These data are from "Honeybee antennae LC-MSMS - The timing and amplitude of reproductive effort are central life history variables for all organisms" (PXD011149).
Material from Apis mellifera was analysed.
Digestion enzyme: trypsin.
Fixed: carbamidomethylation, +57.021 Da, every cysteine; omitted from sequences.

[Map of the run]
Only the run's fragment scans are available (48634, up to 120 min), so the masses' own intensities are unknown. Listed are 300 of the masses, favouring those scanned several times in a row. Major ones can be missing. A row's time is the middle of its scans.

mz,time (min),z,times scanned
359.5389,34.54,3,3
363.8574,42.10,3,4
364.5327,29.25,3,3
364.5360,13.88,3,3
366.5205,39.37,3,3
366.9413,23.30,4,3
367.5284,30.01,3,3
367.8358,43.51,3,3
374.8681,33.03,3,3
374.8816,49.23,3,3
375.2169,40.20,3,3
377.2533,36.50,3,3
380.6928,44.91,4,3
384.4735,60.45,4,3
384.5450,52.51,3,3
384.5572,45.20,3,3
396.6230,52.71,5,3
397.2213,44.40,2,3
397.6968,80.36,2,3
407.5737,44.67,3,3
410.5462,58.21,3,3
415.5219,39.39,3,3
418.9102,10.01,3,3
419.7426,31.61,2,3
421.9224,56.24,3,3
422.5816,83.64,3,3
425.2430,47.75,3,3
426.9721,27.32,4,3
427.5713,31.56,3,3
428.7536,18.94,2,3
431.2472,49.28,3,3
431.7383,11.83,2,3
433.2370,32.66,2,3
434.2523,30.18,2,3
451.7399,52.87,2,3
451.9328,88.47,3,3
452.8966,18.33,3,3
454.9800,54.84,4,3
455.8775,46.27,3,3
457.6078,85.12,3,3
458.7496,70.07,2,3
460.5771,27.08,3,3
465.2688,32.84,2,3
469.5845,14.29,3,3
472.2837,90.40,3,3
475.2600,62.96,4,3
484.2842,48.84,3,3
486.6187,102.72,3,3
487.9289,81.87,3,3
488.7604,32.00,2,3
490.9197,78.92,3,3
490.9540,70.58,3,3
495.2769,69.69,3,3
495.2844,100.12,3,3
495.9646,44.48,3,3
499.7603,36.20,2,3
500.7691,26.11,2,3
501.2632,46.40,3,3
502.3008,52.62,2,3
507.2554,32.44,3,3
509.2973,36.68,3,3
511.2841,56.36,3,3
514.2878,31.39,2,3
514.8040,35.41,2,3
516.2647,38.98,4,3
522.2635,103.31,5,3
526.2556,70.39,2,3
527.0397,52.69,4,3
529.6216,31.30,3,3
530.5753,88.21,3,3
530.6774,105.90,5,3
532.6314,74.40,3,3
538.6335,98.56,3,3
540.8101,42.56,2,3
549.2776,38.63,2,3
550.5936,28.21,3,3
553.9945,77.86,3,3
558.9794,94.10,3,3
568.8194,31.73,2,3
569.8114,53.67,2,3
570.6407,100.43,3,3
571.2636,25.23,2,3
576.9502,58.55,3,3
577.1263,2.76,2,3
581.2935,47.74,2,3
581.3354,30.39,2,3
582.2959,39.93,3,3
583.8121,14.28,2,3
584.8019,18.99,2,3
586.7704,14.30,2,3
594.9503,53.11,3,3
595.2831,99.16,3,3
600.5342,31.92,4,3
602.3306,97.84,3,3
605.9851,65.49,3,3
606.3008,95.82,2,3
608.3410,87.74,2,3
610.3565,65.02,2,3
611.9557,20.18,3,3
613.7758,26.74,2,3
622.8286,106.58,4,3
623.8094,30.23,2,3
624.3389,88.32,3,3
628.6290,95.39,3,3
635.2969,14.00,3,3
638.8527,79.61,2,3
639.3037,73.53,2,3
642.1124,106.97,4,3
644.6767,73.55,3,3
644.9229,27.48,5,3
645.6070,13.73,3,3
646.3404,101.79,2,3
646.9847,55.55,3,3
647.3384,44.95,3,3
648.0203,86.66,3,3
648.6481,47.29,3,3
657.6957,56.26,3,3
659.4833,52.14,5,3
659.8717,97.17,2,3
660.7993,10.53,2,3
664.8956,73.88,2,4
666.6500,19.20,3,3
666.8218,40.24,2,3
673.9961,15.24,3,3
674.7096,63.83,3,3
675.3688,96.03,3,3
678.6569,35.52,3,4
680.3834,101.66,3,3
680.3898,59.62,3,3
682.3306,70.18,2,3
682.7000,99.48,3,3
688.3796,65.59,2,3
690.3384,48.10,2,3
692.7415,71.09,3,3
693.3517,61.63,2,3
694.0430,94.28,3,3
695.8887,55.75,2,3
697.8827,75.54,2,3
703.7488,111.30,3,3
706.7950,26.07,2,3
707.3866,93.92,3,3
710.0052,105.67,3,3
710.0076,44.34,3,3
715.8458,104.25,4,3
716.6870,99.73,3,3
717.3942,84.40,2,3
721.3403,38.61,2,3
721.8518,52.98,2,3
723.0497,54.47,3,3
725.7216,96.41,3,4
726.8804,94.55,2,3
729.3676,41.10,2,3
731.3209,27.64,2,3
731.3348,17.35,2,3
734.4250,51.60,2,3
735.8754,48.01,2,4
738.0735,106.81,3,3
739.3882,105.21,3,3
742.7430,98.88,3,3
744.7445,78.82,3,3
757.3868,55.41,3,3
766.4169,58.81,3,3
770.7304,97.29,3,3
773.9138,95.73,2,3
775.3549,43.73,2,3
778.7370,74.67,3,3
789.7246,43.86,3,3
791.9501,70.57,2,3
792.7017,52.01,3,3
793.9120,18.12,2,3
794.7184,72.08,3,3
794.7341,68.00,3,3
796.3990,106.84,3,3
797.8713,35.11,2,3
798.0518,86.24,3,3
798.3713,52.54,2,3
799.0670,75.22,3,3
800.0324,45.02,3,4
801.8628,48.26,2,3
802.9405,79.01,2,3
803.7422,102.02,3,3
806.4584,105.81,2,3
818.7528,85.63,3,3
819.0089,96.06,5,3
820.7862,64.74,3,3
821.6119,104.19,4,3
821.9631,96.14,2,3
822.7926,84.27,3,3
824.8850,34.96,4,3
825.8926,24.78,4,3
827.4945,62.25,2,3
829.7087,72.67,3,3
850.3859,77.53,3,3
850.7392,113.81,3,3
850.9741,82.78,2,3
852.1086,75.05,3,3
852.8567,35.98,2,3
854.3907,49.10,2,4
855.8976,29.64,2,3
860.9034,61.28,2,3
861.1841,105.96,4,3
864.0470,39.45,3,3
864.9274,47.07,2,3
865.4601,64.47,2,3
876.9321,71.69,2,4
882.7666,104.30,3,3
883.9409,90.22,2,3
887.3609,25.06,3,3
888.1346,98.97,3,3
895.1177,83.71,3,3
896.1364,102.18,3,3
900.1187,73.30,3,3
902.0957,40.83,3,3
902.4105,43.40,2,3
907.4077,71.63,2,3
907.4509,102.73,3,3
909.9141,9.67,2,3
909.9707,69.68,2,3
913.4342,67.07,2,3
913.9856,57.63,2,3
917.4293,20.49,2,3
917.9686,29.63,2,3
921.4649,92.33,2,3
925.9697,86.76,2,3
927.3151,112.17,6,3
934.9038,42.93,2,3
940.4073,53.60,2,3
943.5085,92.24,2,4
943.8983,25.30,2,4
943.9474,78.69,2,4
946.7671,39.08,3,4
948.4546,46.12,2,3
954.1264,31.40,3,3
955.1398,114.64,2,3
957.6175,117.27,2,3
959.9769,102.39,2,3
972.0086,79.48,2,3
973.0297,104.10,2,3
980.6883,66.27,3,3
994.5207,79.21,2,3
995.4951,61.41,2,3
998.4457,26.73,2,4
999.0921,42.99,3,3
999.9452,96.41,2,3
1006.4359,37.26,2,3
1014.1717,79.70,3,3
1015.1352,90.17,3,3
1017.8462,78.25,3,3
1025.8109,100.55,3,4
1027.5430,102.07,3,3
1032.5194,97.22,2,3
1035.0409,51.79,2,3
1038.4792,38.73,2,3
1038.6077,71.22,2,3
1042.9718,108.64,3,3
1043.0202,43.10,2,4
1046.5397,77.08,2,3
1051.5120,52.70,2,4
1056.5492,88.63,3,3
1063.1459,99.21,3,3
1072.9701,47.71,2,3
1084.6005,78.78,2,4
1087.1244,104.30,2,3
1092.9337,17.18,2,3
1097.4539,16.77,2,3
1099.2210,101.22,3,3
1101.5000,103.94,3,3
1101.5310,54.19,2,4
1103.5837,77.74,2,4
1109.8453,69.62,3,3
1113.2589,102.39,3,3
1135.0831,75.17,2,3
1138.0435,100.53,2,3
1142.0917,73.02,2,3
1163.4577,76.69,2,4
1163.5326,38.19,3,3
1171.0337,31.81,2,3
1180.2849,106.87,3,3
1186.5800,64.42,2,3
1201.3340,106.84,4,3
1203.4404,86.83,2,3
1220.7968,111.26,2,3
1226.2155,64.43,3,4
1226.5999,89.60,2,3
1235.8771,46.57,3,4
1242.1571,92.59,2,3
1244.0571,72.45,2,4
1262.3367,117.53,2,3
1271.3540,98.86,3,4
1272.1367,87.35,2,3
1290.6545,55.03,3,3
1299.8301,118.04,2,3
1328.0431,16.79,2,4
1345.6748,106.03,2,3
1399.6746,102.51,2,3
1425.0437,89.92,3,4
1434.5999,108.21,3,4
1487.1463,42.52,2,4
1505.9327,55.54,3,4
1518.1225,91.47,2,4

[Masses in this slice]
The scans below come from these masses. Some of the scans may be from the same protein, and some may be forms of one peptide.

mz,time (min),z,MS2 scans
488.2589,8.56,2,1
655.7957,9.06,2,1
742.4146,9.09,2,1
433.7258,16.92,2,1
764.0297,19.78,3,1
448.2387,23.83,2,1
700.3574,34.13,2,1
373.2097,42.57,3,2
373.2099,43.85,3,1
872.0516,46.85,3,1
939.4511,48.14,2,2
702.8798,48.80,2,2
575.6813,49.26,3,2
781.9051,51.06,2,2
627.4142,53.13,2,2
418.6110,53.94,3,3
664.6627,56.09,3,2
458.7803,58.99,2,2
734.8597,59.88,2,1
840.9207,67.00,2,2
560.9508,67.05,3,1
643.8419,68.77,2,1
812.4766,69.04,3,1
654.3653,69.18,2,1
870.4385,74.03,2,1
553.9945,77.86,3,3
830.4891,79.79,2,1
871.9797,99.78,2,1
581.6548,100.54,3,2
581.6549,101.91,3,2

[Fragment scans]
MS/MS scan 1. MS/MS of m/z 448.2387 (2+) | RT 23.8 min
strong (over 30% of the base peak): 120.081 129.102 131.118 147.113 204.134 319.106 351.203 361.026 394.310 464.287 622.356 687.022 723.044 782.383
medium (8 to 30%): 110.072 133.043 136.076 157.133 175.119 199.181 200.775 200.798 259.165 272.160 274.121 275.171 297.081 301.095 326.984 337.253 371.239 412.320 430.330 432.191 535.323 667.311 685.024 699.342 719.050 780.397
Putative peptide: ICSALFGK [near certain, 99%]
Matched peaks:
147.113: y1
204.134: y2
351.203: y3
464.287: y4
535.323: y5
622.356: y6
782.383: y7
274.121: b2
432.191: b4
129.102: y1-H2O
272.160: internal SAL
301.095: internal CSA-H2O
319.106: internal CSA
120.081: Imm-F
133.043: Imm-C(cam)

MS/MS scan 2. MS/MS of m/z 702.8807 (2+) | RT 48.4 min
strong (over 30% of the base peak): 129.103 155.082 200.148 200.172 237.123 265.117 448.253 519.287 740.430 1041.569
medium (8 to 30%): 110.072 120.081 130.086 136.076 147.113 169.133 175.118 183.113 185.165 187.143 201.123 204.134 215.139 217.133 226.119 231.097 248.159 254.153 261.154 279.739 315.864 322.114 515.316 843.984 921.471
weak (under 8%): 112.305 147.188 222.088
Putative peptide: TYVPGFPGAPSAIK [very likely, 90%]
Matched peaks:
147.113: y1
515.316: y5
740.430: y8
1041.569: y11
265.117: b2
129.103: y1-H2O
130.086: y1-NH3
237.123: a2
155.082: internal PG
226.119: internal PGA
120.081: Imm-F
136.076: Imm-Y

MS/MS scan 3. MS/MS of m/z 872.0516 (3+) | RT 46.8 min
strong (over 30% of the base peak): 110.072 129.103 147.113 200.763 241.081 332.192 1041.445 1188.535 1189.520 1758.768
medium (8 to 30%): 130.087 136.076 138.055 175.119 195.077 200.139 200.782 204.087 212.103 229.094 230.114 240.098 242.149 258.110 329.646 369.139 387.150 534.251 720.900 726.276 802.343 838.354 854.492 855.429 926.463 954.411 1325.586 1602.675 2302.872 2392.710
Putative peptide: QEEQNNIGVGGYHFSYEQSDGQK [near certain, 99%]
Matched peaks:
147.113: y1
332.192: y3
534.251: y5
954.411: y8
1041.445: y9
1325.586: y11
1602.675: y14
1758.768: y16
258.110: b2
387.150: b3
129.103: y1-H2O
130.087: y1-NH3
240.098: b2-H2O
241.081: b2-NH3
369.139: b3-H2O
726.276: b6-NH3
838.354: b7-H2O
230.114: a2
229.094: internal NN
110.072: Imm-H
136.076: Imm-Y

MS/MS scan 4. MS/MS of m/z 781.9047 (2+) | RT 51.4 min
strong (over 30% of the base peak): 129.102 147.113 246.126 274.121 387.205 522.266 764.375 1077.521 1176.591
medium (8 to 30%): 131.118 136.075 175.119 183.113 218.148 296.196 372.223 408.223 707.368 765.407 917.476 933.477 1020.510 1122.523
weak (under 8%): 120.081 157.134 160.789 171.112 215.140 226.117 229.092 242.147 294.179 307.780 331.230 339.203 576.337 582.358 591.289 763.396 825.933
Putative peptide: ICIVGSGNWGSTIAK [near certain, 99%]
Matched peaks:
147.113: y1
218.148: y2
331.230: y3
576.337: y6
933.477: y9
1020.510: y10
1077.521: y11
1176.591: y12
274.121: b2
387.205: b3
129.102: y1-H2O
246.126: a2
215.140: internal TI

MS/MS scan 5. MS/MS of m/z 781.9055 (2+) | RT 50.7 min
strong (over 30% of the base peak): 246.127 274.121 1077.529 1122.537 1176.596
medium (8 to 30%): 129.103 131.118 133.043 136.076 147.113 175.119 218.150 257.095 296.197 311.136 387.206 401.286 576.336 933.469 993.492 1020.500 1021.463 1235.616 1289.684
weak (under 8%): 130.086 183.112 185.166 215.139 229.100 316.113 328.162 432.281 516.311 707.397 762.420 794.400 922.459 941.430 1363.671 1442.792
Same precursor as scan 4. Shared peaks include scan 4's b3, y1, y2, y6, y9, y10, y11 and y12.
Putative peptide: ICIVGSGNWGSTIAK [near certain, 99%]
Matched peaks:
147.113: y1
218.150: y2
432.281: y4
576.336: y6
762.420: y7
933.469: y9
1020.500: y10
1077.529: y11
1176.596: y12
1289.684: y13
274.121: b2
387.206: b3
129.103: y1-H2O
130.086: y1-NH3
246.127: a2
215.139: internal TI
133.043: Imm-C(cam)

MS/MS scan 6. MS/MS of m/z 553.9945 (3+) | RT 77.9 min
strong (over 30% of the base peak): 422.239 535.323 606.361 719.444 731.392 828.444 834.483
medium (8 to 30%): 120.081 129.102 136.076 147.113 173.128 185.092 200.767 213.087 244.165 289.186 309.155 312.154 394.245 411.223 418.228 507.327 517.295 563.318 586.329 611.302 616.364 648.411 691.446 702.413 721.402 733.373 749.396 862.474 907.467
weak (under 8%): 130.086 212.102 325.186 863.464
Putative peptide: LPPNIIAIPDVVEAAK [near certain, 99%]
Matched peaks:
147.113: y1
289.186: y3
418.228: y4
517.295: y5
616.364: y6
731.392: y7
828.444: y8
422.239: b4
535.323: b5
648.411: b6
719.444: b7
129.102: y1-H2O
130.086: y1-NH3
702.413: b7-NH3
394.245: a4
507.327: a5
691.446: a7
185.092: internal PD-CO
212.102: internal PN
213.087: internal PD
309.155: internal PPN
312.154: internal PDV
325.186: internal PNI
411.223: internal PDVV
606.361: internal PPNIIA
611.302: internal PDVVEA

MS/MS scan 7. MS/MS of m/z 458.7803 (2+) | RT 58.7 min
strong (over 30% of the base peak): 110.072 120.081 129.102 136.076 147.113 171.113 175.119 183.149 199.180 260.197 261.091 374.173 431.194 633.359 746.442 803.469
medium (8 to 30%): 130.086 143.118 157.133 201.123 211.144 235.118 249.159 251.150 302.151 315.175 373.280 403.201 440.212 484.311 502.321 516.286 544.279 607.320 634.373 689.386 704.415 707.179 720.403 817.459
Putative peptide: LGLMEIIK [near certain, 99%]
Matched peaks:
147.113: y1
260.197: y2
373.280: y3
502.321: y4
633.359: y5
746.442: y6
803.469: y7
171.113: b2
544.279: b5
129.102: y1-H2O
130.086: y1-NH3
484.311: y4-H2O
143.118: a2
516.286: a5
302.151: internal GLM
374.173: internal LME
431.194: internal GLME

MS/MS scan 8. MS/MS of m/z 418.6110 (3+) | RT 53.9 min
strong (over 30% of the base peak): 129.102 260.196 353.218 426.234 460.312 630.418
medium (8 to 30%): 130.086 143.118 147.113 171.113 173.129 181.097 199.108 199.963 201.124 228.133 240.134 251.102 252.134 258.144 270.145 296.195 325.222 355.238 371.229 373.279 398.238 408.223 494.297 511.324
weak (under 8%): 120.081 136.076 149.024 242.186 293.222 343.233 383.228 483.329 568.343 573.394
Putative peptide: IKPTAIGLSLIK [near certain, 98%]
Matched peaks:
147.113: y1
260.196: y2
373.279: y3
460.312: y4
573.394: y5
630.418: y6
242.186: b2
511.324: b5
129.102: y1-H2O
130.086: y1-NH3
494.297: b5-NH3
483.329: a5
240.134: internal GLS-H2O
252.134: internal PTA-H2O
258.144: internal GLS
270.145: internal PTA
371.229: internal IGLS
383.228: internal PTAI
398.238: internal KPTA

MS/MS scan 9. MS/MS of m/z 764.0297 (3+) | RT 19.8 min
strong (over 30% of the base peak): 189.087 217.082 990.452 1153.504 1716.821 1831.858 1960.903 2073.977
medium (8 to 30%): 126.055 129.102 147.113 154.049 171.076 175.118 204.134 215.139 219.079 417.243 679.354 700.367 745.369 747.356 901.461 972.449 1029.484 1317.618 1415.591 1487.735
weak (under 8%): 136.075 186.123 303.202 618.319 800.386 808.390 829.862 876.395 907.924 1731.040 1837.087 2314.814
Putative peptide: SEIEDTQAVDREEENKNVGK [near certain, 99%]
Matched peaks:
147.113: y1
204.134: y2
303.202: y3
417.243: y4
1317.618: y11
1487.735: y13
808.390: y14^2
1716.821: y15
1831.858: y16
1960.903: y17
2073.977: y18
217.082: b2
129.102: y1-H2O
186.123: y2-H2O
1029.484: y9-NH3
907.924: y16-NH3^2
972.449: y17-NH3^2
189.087: a2

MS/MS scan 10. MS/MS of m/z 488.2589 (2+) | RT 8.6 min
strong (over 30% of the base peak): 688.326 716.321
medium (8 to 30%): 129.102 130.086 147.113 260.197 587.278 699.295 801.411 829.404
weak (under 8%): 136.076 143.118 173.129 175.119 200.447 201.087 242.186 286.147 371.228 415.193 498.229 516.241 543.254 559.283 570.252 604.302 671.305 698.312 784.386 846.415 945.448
Putative peptide: REETAELK [near certain, 99%]
Matched peaks:
147.113: y1
260.197: y2
415.193: b3
516.241: b4
587.278: b5
716.321: b6
829.404: b7
129.102: y1-H2O
130.086: y1-NH3
242.186: y2-H2O
371.228: y3-H2O
498.229: b4-H2O
570.252: b5-NH3
698.312: b6-H2O
699.295: b6-NH3
559.283: a5
688.326: a6
801.411: a7
201.087: internal AE

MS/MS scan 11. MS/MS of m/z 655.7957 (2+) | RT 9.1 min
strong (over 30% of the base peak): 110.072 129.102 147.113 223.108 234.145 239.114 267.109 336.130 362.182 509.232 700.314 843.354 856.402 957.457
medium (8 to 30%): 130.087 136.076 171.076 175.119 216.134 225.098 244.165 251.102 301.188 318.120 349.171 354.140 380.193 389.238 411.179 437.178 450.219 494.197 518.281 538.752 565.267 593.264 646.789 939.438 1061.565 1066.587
Putative peptide: ESHTGVSYTDSK [near certain, 99%]
Matched peaks:
147.113: y1
234.145: y2
349.171: y3
450.219: y4
700.314: y6
856.402: y8
957.457: y9
354.140: b3
129.102: y1-H2O
130.087: y1-NH3
216.134: y2-H2O
939.438: y9-H2O
538.752: y10-H2O^2
336.130: b3-H2O
437.178: b4-H2O
494.197: b5-H2O
593.264: b6-H2O
843.354: b8-H2O
646.789: parent-H2O^2
223.108: internal SY-CO
225.098: internal SH
239.114: internal HT
251.102: internal SY
110.072: Imm-H
136.076: Imm-Y

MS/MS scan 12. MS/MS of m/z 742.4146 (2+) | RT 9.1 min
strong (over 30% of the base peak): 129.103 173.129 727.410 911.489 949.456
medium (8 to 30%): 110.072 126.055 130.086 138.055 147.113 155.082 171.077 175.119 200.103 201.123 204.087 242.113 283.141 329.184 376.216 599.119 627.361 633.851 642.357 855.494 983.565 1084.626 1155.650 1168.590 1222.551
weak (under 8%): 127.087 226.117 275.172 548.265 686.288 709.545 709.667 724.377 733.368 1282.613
Putative peptide: TVQATGAKPLNQGAK [near certain, 99%]
Matched peaks:
147.113: y1
275.172: y3
727.410: y7
983.565: y10
1155.650: y12
642.357: y13^2
201.123: b2
329.184: b3
633.851: b13^2
129.103: y1-H2O
130.086: y1-NH3
173.129: a2
200.103: internal QA

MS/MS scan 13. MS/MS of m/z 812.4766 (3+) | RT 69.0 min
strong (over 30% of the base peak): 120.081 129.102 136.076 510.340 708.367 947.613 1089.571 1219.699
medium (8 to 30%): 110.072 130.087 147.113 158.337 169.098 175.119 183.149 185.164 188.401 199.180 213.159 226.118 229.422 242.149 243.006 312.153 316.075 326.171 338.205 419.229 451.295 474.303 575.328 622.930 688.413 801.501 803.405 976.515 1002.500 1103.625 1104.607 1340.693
Putative peptide: (-17.03)-QIILQKPGQNISGQPQIVHLLK [very likely, 90%]
Matched peaks:
147.113: y1
510.340: y4
947.613: y8
474.303: y8^2
1219.699: y11
338.205: b3
451.295: b4
1103.625: b10
129.102: y1-H2O
130.087: y1-NH3
575.328: internal PQIVH
688.413: internal PQIVHL
110.072: Imm-H

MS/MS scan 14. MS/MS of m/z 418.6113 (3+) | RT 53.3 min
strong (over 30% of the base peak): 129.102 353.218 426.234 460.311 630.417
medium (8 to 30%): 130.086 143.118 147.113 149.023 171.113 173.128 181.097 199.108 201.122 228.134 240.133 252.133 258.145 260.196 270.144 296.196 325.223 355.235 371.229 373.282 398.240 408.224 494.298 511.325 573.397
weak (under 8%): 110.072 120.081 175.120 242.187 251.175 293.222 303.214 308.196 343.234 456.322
The same precursor as scan 8. The peaks in common include that scan's b2, b5, y1, y2, y3, y4, y5 and y6.
Putative peptide: IKPTAIGLSLIK [near certain, 98%]
Matched peaks:
147.113: y1
260.196: y2
373.282: y3
460.311: y4
573.397: y5
630.417: y6
242.187: b2
511.325: b5
129.102: y1-H2O
130.086: y1-NH3
494.298: b5-NH3
240.133: internal GLS-H2O
252.133: internal PTA-H2O
258.145: internal GLS
270.144: internal PTA
355.235: internal AIGL
371.229: internal IGLS
398.240: internal KPTA

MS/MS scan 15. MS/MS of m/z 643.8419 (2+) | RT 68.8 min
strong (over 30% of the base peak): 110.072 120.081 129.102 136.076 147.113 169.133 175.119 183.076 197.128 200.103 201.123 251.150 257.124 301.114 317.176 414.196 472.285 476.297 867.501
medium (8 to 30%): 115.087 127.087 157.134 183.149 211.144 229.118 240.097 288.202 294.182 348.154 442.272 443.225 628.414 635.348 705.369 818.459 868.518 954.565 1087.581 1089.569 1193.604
Putative peptide: AQGYPYSLLFK [very likely, 90%]
Matched peaks:
147.113: y1
294.182: y2
867.501: y7
1087.581: y9
200.103: b2
257.124: b3
129.102: y1-H2O
183.076: b2-NH3
240.097: b3-NH3
348.154: internal PYS
120.081: Imm-F
136.076: Imm-Y

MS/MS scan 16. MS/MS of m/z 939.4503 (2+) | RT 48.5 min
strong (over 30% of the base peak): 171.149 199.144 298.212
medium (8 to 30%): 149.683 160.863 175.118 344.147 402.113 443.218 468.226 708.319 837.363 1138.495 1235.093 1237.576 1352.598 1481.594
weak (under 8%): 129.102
Putative peptide: VVVVEDVDSVECCGALK [very likely, 90%]
Matched peaks:
708.319: y6
837.363: y7
1138.495: y10
1237.576: y11
1352.598: y12
199.144: b2
298.212: b3
129.102: y1-H2O
171.149: a2
344.147: internal VED
443.218: internal VVED

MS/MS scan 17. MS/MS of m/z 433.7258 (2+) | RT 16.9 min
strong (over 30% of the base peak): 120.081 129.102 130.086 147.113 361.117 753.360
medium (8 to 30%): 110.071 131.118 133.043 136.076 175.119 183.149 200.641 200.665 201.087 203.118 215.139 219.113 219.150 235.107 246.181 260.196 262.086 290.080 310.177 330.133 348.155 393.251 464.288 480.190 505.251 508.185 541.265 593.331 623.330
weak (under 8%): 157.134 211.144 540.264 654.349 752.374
Putative peptide: ICEAFVK [near certain, 99%]
Matched peaks:
147.113: y1
246.181: y2
393.251: y3
464.288: y4
593.331: y5
753.360: y6
129.102: y1-H2O
130.086: y1-NH3
348.155: internal EAF
361.117: internal CEA
508.185: internal CEAF
120.081: Imm-F
133.043: Imm-C(cam)

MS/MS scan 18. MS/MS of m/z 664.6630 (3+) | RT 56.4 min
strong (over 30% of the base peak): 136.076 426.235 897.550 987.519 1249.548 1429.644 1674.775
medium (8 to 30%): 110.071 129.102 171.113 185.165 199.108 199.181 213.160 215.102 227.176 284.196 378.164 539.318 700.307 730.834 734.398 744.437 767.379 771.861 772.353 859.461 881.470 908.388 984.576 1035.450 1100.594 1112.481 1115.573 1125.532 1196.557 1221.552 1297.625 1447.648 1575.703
Putative peptide: VDYTADKDGFHPTINLVS [likely, 75%]
Matched peaks:
215.102: b2
378.164: b3
1112.481: b10
1249.548: b11
1447.648: b13
1674.775: b15
1429.644: b13-H2O
771.861: b14-H2O^2
772.353: b14-NH3^2
1221.552: a11
171.113: internal PT-CO
185.165: internal LV-CO
199.108: internal PT
213.160: internal LV
426.235: internal PTIN
539.318: internal PTINL
110.071: Imm-H
136.076: Imm-Y

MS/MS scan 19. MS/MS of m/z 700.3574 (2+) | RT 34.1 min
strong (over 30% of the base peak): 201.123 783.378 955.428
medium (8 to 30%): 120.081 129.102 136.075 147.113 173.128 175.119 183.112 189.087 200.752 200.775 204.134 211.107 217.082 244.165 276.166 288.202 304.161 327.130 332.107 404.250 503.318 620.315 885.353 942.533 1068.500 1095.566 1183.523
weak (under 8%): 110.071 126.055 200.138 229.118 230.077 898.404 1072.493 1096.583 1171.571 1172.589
Putative peptide: EVGGDPNDIVSLGK [very likely, 90%]
Matched peaks:
147.113: y1
204.134: y2
404.250: y4
503.318: y5
942.533: y9
229.118: b2
129.102: y1-H2O
211.107: b2-H2O
201.123: a2
230.077: internal GGD
327.130: internal DPN
Probably mixed in: SEDIGDYTCIAR, charge 2, m/z 700.31; its peaks: y1 175.119, b2 217.082, b3 332.107, y5 620.315, y6 783.378, y7 898.404, y8 955.428

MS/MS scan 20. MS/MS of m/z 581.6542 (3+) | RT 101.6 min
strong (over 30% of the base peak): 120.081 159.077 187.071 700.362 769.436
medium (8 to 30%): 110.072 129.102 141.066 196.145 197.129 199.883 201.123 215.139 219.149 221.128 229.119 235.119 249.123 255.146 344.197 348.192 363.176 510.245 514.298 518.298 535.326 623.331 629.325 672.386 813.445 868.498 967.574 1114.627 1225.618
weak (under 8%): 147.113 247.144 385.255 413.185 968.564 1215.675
Putative peptide: DADILTFVVPHQFIK [near certain, 99%]
Matched peaks:
147.113: y1
535.326: y4
672.386: y5
769.436: y6
868.498: y7
967.574: y8
1114.627: y9
1215.675: y10
187.071: b2
629.325: b6
129.102: y1-H2O
518.298: y4-NH3
159.077: a2
197.129: internal VP
201.123: internal DI-CO
215.139: internal LT
219.149: internal FV-CO
221.128: internal TF-CO
229.119: internal DI
235.119: internal PH
247.144: internal FV
249.123: internal TF
348.192: internal TFV
363.176: internal PHQ
510.245: internal PHQF
623.331: internal PHQFI
110.072: Imm-H
120.081: Imm-F

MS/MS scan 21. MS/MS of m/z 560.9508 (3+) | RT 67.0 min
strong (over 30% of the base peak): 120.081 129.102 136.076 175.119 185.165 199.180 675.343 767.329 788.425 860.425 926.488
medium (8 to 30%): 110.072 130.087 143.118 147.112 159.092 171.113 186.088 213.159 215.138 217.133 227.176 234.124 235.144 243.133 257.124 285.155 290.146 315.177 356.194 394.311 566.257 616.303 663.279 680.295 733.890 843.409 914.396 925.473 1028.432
Putative peptide: IIGINAANFSNFEDR [near certain, 99%]
Matched peaks:
175.119: y1
290.146: y2
566.257: y4
680.295: y5
767.329: y6
914.396: y7
1028.432: y8
227.176: b2
663.279: y5-NH3
199.180: a2
257.124: internal NAA
285.155: internal GIN
356.194: internal GINA
120.081: Imm-F

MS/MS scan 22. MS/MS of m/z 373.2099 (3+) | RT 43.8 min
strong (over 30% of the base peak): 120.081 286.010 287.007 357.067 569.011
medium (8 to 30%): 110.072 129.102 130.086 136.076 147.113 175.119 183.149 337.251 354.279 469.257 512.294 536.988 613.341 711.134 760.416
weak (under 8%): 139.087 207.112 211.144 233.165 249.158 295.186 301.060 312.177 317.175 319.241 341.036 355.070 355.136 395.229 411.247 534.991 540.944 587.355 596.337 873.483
Putative peptide: FPLFTTVHR [near certain, 99%]
Matched peaks:
175.119: y1
312.177: y2
411.247: y3
512.294: y4
613.341: y5
760.416: y6
110.072: Imm-H
120.081: Imm-F

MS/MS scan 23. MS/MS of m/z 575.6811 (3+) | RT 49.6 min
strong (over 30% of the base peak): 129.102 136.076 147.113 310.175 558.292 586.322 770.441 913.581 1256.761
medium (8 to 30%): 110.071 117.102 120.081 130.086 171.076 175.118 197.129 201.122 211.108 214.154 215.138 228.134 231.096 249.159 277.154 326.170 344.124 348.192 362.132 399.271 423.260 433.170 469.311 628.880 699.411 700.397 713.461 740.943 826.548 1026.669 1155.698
Putative peptide: VQQLTELSLTRPVIK [near certain, 99%]
Matched peaks:
147.113: y1
713.461: y6
826.548: y7
913.581: y8
1026.669: y9
1155.698: y10
1256.761: y11
628.880: y11^2
228.134: b2
129.102: y1-H2O
130.086: y1-NH3
740.943: y13-NH3^2
211.108: b2-NH3

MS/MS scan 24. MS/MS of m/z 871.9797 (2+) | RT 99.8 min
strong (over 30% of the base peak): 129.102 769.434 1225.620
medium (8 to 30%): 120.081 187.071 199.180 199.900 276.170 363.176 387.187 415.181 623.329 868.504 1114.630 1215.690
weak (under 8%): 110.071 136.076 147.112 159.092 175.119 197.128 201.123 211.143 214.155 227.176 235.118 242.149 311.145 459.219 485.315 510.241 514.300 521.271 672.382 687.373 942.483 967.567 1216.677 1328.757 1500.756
Same neutral mass as scan 20, in a different charge state, but 2 min earlier. The peaks in common include that scan's b2, y1, y5, y6, y7, y8, y9 and y10.
Putative peptide: DADILTFVVPHQFIK [near certain, 99%]
Matched peaks:
147.112: y1
672.382: y5
769.434: y6
868.504: y7
967.567: y8
1114.630: y9
1215.690: y10
187.071: b2
415.181: b4
129.102: y1-H2O
387.187: a4
363.176: internal PHQ
510.241: internal PHQF
623.329: internal PHQFI
110.071: Imm-H
120.081: Imm-F

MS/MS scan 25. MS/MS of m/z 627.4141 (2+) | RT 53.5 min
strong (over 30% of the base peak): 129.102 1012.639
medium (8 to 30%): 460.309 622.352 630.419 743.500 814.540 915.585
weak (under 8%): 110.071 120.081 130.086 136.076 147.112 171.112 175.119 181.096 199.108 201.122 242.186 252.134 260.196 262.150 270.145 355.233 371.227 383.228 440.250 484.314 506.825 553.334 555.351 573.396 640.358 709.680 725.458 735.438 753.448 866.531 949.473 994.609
Same neutral mass as scan 14, at another charge and at about the same time. Recurring here: scan 14's b2, y1, y2, y4, y5 and y6.
Putative peptide: IKPTAIGLSLIK [near certain, 99%]
Matched peaks:
147.112: y1
260.196: y2
460.309: y4
573.396: y5
630.419: y6
743.500: y7
814.540: y8
915.585: y9
1012.639: y10
506.825: y10^2
242.186: b2
129.102: y1-H2O
130.086: y1-NH3
171.112: internal IG
181.096: internal PT-H2O
199.108: internal PT
201.122: internal LS
252.134: internal PTA-H2O
270.145: internal PTA
355.233: internal AIGL
371.227: internal IGLS
383.228: internal PTAI
440.250: internal PTAIG
553.334: internal PTAIGL

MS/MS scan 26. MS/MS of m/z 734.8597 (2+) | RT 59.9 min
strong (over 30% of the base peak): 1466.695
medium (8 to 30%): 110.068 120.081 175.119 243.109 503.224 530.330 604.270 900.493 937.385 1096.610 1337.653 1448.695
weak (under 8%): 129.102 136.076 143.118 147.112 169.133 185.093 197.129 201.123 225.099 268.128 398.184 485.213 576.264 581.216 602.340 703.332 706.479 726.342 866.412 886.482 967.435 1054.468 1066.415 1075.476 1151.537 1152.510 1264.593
Putative peptide: GLFPSTYVTPYHS [near certain, 99%]
Matched peaks:
243.109: y2
503.224: y4
604.270: y5
703.332: y6
866.412: y7
967.435: y8
1054.468: y9
1151.537: y10
576.264: y10^2
225.099: y2-H2O
485.213: y4-H2O
143.118: a2
726.342: parent-NH3^2
398.184: internal PYH
120.081: Imm-F
136.076: Imm-Y

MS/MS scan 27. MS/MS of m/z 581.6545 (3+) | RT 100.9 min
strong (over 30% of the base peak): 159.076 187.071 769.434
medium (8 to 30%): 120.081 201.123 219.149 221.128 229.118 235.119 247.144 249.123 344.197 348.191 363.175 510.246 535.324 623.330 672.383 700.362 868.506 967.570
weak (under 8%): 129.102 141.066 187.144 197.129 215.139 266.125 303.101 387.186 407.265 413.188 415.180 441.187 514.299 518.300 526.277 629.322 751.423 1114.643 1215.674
Same precursor as scan 20. Shared peaks include that scan's b6, y4, y5, y6, y7, y8, y9 and y10.
Putative peptide: DADILTFVVPHQFIK [near certain, 99%]
Matched peaks:
407.265: y3
535.324: y4
672.383: y5
769.434: y6
868.506: y7
967.570: y8
1114.643: y9
1215.674: y10
187.071: b2
415.180: b4
629.322: b6
129.102: y1-H2O
518.300: y4-NH3
159.076: a2
387.186: a4
187.144: internal LT-CO
197.129: internal VP
201.123: internal DI-CO
215.139: internal LT
219.149: internal FV-CO
221.128: internal TF-CO
229.118: internal DI
235.119: internal PH
247.144: internal FV
249.123: internal TF
266.125: internal HQ
348.191: internal TFV
363.175: internal PHQ
510.246: internal PHQF
526.277: internal HQFI
623.330: internal PHQFI
120.081: Imm-F

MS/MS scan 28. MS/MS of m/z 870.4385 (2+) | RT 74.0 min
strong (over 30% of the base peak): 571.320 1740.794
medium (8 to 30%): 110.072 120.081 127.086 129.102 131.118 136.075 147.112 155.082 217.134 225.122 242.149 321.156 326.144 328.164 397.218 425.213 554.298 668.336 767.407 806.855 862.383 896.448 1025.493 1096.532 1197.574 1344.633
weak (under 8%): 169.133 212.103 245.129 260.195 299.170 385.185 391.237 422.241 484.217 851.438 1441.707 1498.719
Putative peptide: LQGPFTAEEVNYMLK [near certain, 99%]
Matched peaks:
147.112: y1
260.195: y2
391.237: y3
554.298: y4
668.336: y5
767.407: y6
896.448: y7
1025.493: y8
1096.532: y9
1197.574: y10
1344.633: y11
1441.707: y12
1498.719: y13
242.149: b2
299.170: b3
129.102: y1-H2O
225.122: b2-NH3
120.081: Imm-F
136.075: Imm-Y

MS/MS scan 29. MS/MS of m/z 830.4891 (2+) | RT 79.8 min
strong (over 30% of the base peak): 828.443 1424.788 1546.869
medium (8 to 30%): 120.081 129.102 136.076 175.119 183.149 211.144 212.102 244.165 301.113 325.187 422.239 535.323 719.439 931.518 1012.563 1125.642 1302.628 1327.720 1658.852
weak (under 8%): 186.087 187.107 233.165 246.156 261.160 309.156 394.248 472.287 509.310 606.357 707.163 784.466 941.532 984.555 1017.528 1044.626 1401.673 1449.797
The same neutral mass as scan 6, at another charge, but 2 min later. The peaks in common include scan 6's b4, b5, b7 and y8.
Putative peptide: LPPNIIAIPDVVEAAK [near certain, 99%]
Matched peaks:
828.443: y8
941.532: y9
1012.563: y10
1125.642: y11
1546.869: y15
211.144: b2
422.239: b4
535.323: b5
719.439: b7
1044.626: b10
129.102: y1-H2O
1424.788: b14-H2O
183.149: a2
212.102: internal PN
309.156: internal PPN
325.187: internal PNI
509.310: internal PNIIA
606.357: internal PPNIIA

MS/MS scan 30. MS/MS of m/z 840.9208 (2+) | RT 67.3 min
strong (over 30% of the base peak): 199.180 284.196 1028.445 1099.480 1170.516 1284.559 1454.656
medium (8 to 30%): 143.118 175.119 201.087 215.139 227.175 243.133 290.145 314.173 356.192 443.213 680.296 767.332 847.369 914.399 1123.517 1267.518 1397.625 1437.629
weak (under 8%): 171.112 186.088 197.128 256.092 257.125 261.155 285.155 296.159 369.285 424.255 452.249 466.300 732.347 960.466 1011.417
Same neutral mass as scan 21, at another charge and at about the same time. The peaks in common include scan 21's b2, y1, y2, y5, y6, y7 and y8.
Putative peptide: IIGINAANFSNFEDR [near certain, 99%]
Matched peaks:
175.119: y1
290.145: y2
680.296: y5
767.332: y6
914.399: y7
1028.445: y8
1099.480: y9
1170.516: y10
1284.559: y11
1454.656: y13
227.175: b2
284.196: b3
1011.417: y8-NH3
1437.629: y13-NH3
199.180: a2
143.118: internal IG-CO
171.112: internal IG
186.088: internal NA
257.125: internal NAA
285.155: internal GIN
356.192: internal GINA

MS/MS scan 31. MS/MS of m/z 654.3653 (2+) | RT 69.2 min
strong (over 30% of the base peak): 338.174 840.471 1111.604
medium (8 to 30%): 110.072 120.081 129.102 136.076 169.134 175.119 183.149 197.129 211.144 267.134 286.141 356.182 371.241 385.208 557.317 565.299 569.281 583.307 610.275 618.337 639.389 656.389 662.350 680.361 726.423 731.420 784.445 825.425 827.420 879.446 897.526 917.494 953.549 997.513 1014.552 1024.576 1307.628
Putative peptide: VPPPWLIAMQR [very likely, 90%]
Matched peaks:
175.119: y1
618.337: y5
731.420: y6
917.494: y7
1014.552: y8
1111.604: y9
197.129: b2
169.134: a2

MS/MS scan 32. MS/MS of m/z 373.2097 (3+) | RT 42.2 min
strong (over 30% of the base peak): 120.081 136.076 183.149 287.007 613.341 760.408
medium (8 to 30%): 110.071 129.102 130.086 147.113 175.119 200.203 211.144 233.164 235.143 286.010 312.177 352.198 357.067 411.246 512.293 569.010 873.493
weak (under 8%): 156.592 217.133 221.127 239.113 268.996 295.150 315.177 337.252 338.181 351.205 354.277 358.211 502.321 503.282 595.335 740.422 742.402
The same precursor as scan 22, but 2 min earlier. Recurring here: scan 22's y1, y2, y3, y4, y5 and y6.
Putative peptide: FPLFTTVHR [near certain, 99%]
Matched peaks:
175.119: y1
312.177: y2
156.592: y2^2
411.246: y3
512.293: y4
613.341: y5
760.408: y6
873.493: y7
358.211: b3
295.150: y2-NH3
595.335: y5-H2O
742.402: y6-H2O
217.133: a2
183.149: internal PL-CO
211.144: internal PL
338.181: internal TVH
110.071: Imm-H
120.081: Imm-F

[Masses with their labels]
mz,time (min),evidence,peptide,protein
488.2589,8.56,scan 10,REETAELK,CPR28
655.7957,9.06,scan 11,ESHTGVSYTDSK,Host cell factor 1 isoform X1 (A0A7M7IJP2)
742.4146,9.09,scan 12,TVQATGAKPLNQGAK,Host cell factor 1 isoform X1 (A0A7M7IJP2)
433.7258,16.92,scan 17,ICEAFVK,Glycerol-3-phosphate dehydrogenase [NAD(+)] (A0A7M7MN83)
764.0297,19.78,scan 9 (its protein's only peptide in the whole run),SEIEDTQAVDREEENKNVGK,Chromobox protein homolog 5 (A0A7M7LIJ1) (rests on one peptide)
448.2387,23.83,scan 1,ICSALFGK,Glycerol-3-phosphate dehydrogenase [NAD(+)] (A0A7M7MN83)
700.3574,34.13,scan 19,EVGGDPNDIVSLGK,Splicing factor 3B subunit 2 (A0A7M7FZ10)
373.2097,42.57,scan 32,FPLFTTVHR,Glycerol-3-phosphate dehydrogenase [NAD(+)] (A0A7M7MN83)
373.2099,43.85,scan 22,FPLFTTVHR,Glycerol-3-phosphate dehydrogenase [NAD(+)] (A0A7M7MN83)
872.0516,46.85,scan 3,QEEQNNIGVGGYHFSYEQSDGQK,CPR28
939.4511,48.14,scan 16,VVVVEDVDSVECCGALK,Glycerol-3-phosphate dehydrogenase [NAD(+)] (A0A7M7MN83)
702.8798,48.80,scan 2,TYVPGFPGAPSAIK,Host cell factor 1 isoform X1 (A0A7M7IJP2)
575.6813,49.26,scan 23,VQQLTELSLTRPVIK,Tumor suppressor candidate 3 (A0A7M7R8C2)
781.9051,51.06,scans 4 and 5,ICIVGSGNWGSTIAK,Glycerol-3-phosphate dehydrogenase [NAD(+)] (A0A7M7MN83)
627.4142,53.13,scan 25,IKPTAIGLSLIK,Glycerol-3-phosphate dehydrogenase [NAD(+)] (A0A7M7MN83)
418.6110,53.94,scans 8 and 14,IKPTAIGLSLIK,Glycerol-3-phosphate dehydrogenase [NAD(+)] (A0A7M7MN83)
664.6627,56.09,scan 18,VDYTADKDGFHPTINLVS (uncertain),"CPR28, if the peptide is right"
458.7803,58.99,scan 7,LGLMEIIK,Glycerol-3-phosphate dehydrogenase [NAD(+)] (A0A7M7MN83)
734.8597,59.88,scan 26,GLFPSTYVTPYHS,Protein enhancer of sevenless 2B (A0A7M7IJT2)
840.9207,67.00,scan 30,IIGINAANFSNFEDR,Glycerol-3-phosphate dehydrogenase [NAD(+)] (A0A7M7MN83)
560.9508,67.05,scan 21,IIGINAANFSNFEDR,Glycerol-3-phosphate dehydrogenase [NAD(+)] (A0A7M7MN83)
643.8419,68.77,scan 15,AQGYPYSLLFK,Tumor suppressor candidate 3 (A0A7M7R8C2)
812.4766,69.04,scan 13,(-17.03)-QIILQKPGQNISGQPQIVHLLK,Host cell factor 1 isoform X1 (A0A7M7IJP2)
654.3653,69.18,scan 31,VPPPWLIAMQR,Splicing factor 3B subunit 2 (A0A7M7FZ10)
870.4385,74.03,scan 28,LQGPFTAEEVNYMLK,Glycerol-3-phosphate dehydrogenase [NAD(+)] (A0A7M7MN83)
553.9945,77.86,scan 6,LPPNIIAIPDVVEAAK,Glycerol-3-phosphate dehydrogenase [NAD(+)] (A0A7M7MN83)
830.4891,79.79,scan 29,LPPNIIAIPDVVEAAK,Glycerol-3-phosphate dehydrogenase [NAD(+)] (A0A7M7MN83)
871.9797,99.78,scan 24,DADILTFVVPHQFIK,Glycerol-3-phosphate dehydrogenase [NAD(+)] (A0A7M7MN83)
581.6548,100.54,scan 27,DADILTFVVPHQFIK,Glycerol-3-phosphate dehydrogenase [NAD(+)] (A0A7M7MN83)
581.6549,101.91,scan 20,DADILTFVVPHQFIK,Glycerol-3-phosphate dehydrogenase [NAD(+)] (A0A7M7MN83)

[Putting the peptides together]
- Scans 1, 4, 5, 6, 7, 8, 14, 16, 17, 20, 21, 22, 24, 25, 27, 28, 29, 30 and 32: 11 peptides of Glycerol-3-phosphate dehydrogenase [NAD(+)] (726445, A0A7M7MN83). These scans cover residues 7-36, 70-100, 102-121, 190-206, 232-239, 274-280, 298-312 and 320-328 of its 368 residues.
- Scans 2, 11, 12 and 13: 4 peptides of Host cell factor 1 isoform X1 (LOC551801, A0A7M7IJP2). These scans cover residues 192-203, 589-610, 629-643 and 1391-1404 of its 1555 residues.
- Scans 3 and 10: 2 peptides of Cuticular protein 28 precursor (CPR28, A0A7M6UN80). These scans cover residues 30-60 of its 105 residues. Scan 18 may belong here too.
- Scans 15 and 23: 2 peptides of Tumor suppressor candidate 3 (LOC412141, A0A7M7R8C2). These scans cover residues 40-54 and 323-333 of its 333 residues.
- Scans 19 and 31: 2 peptides of Splicing factor 3B subunit 2 (726336, A0A7M7FZ10). These scans cover residues 84-97 and 437-447 of its 728 residues.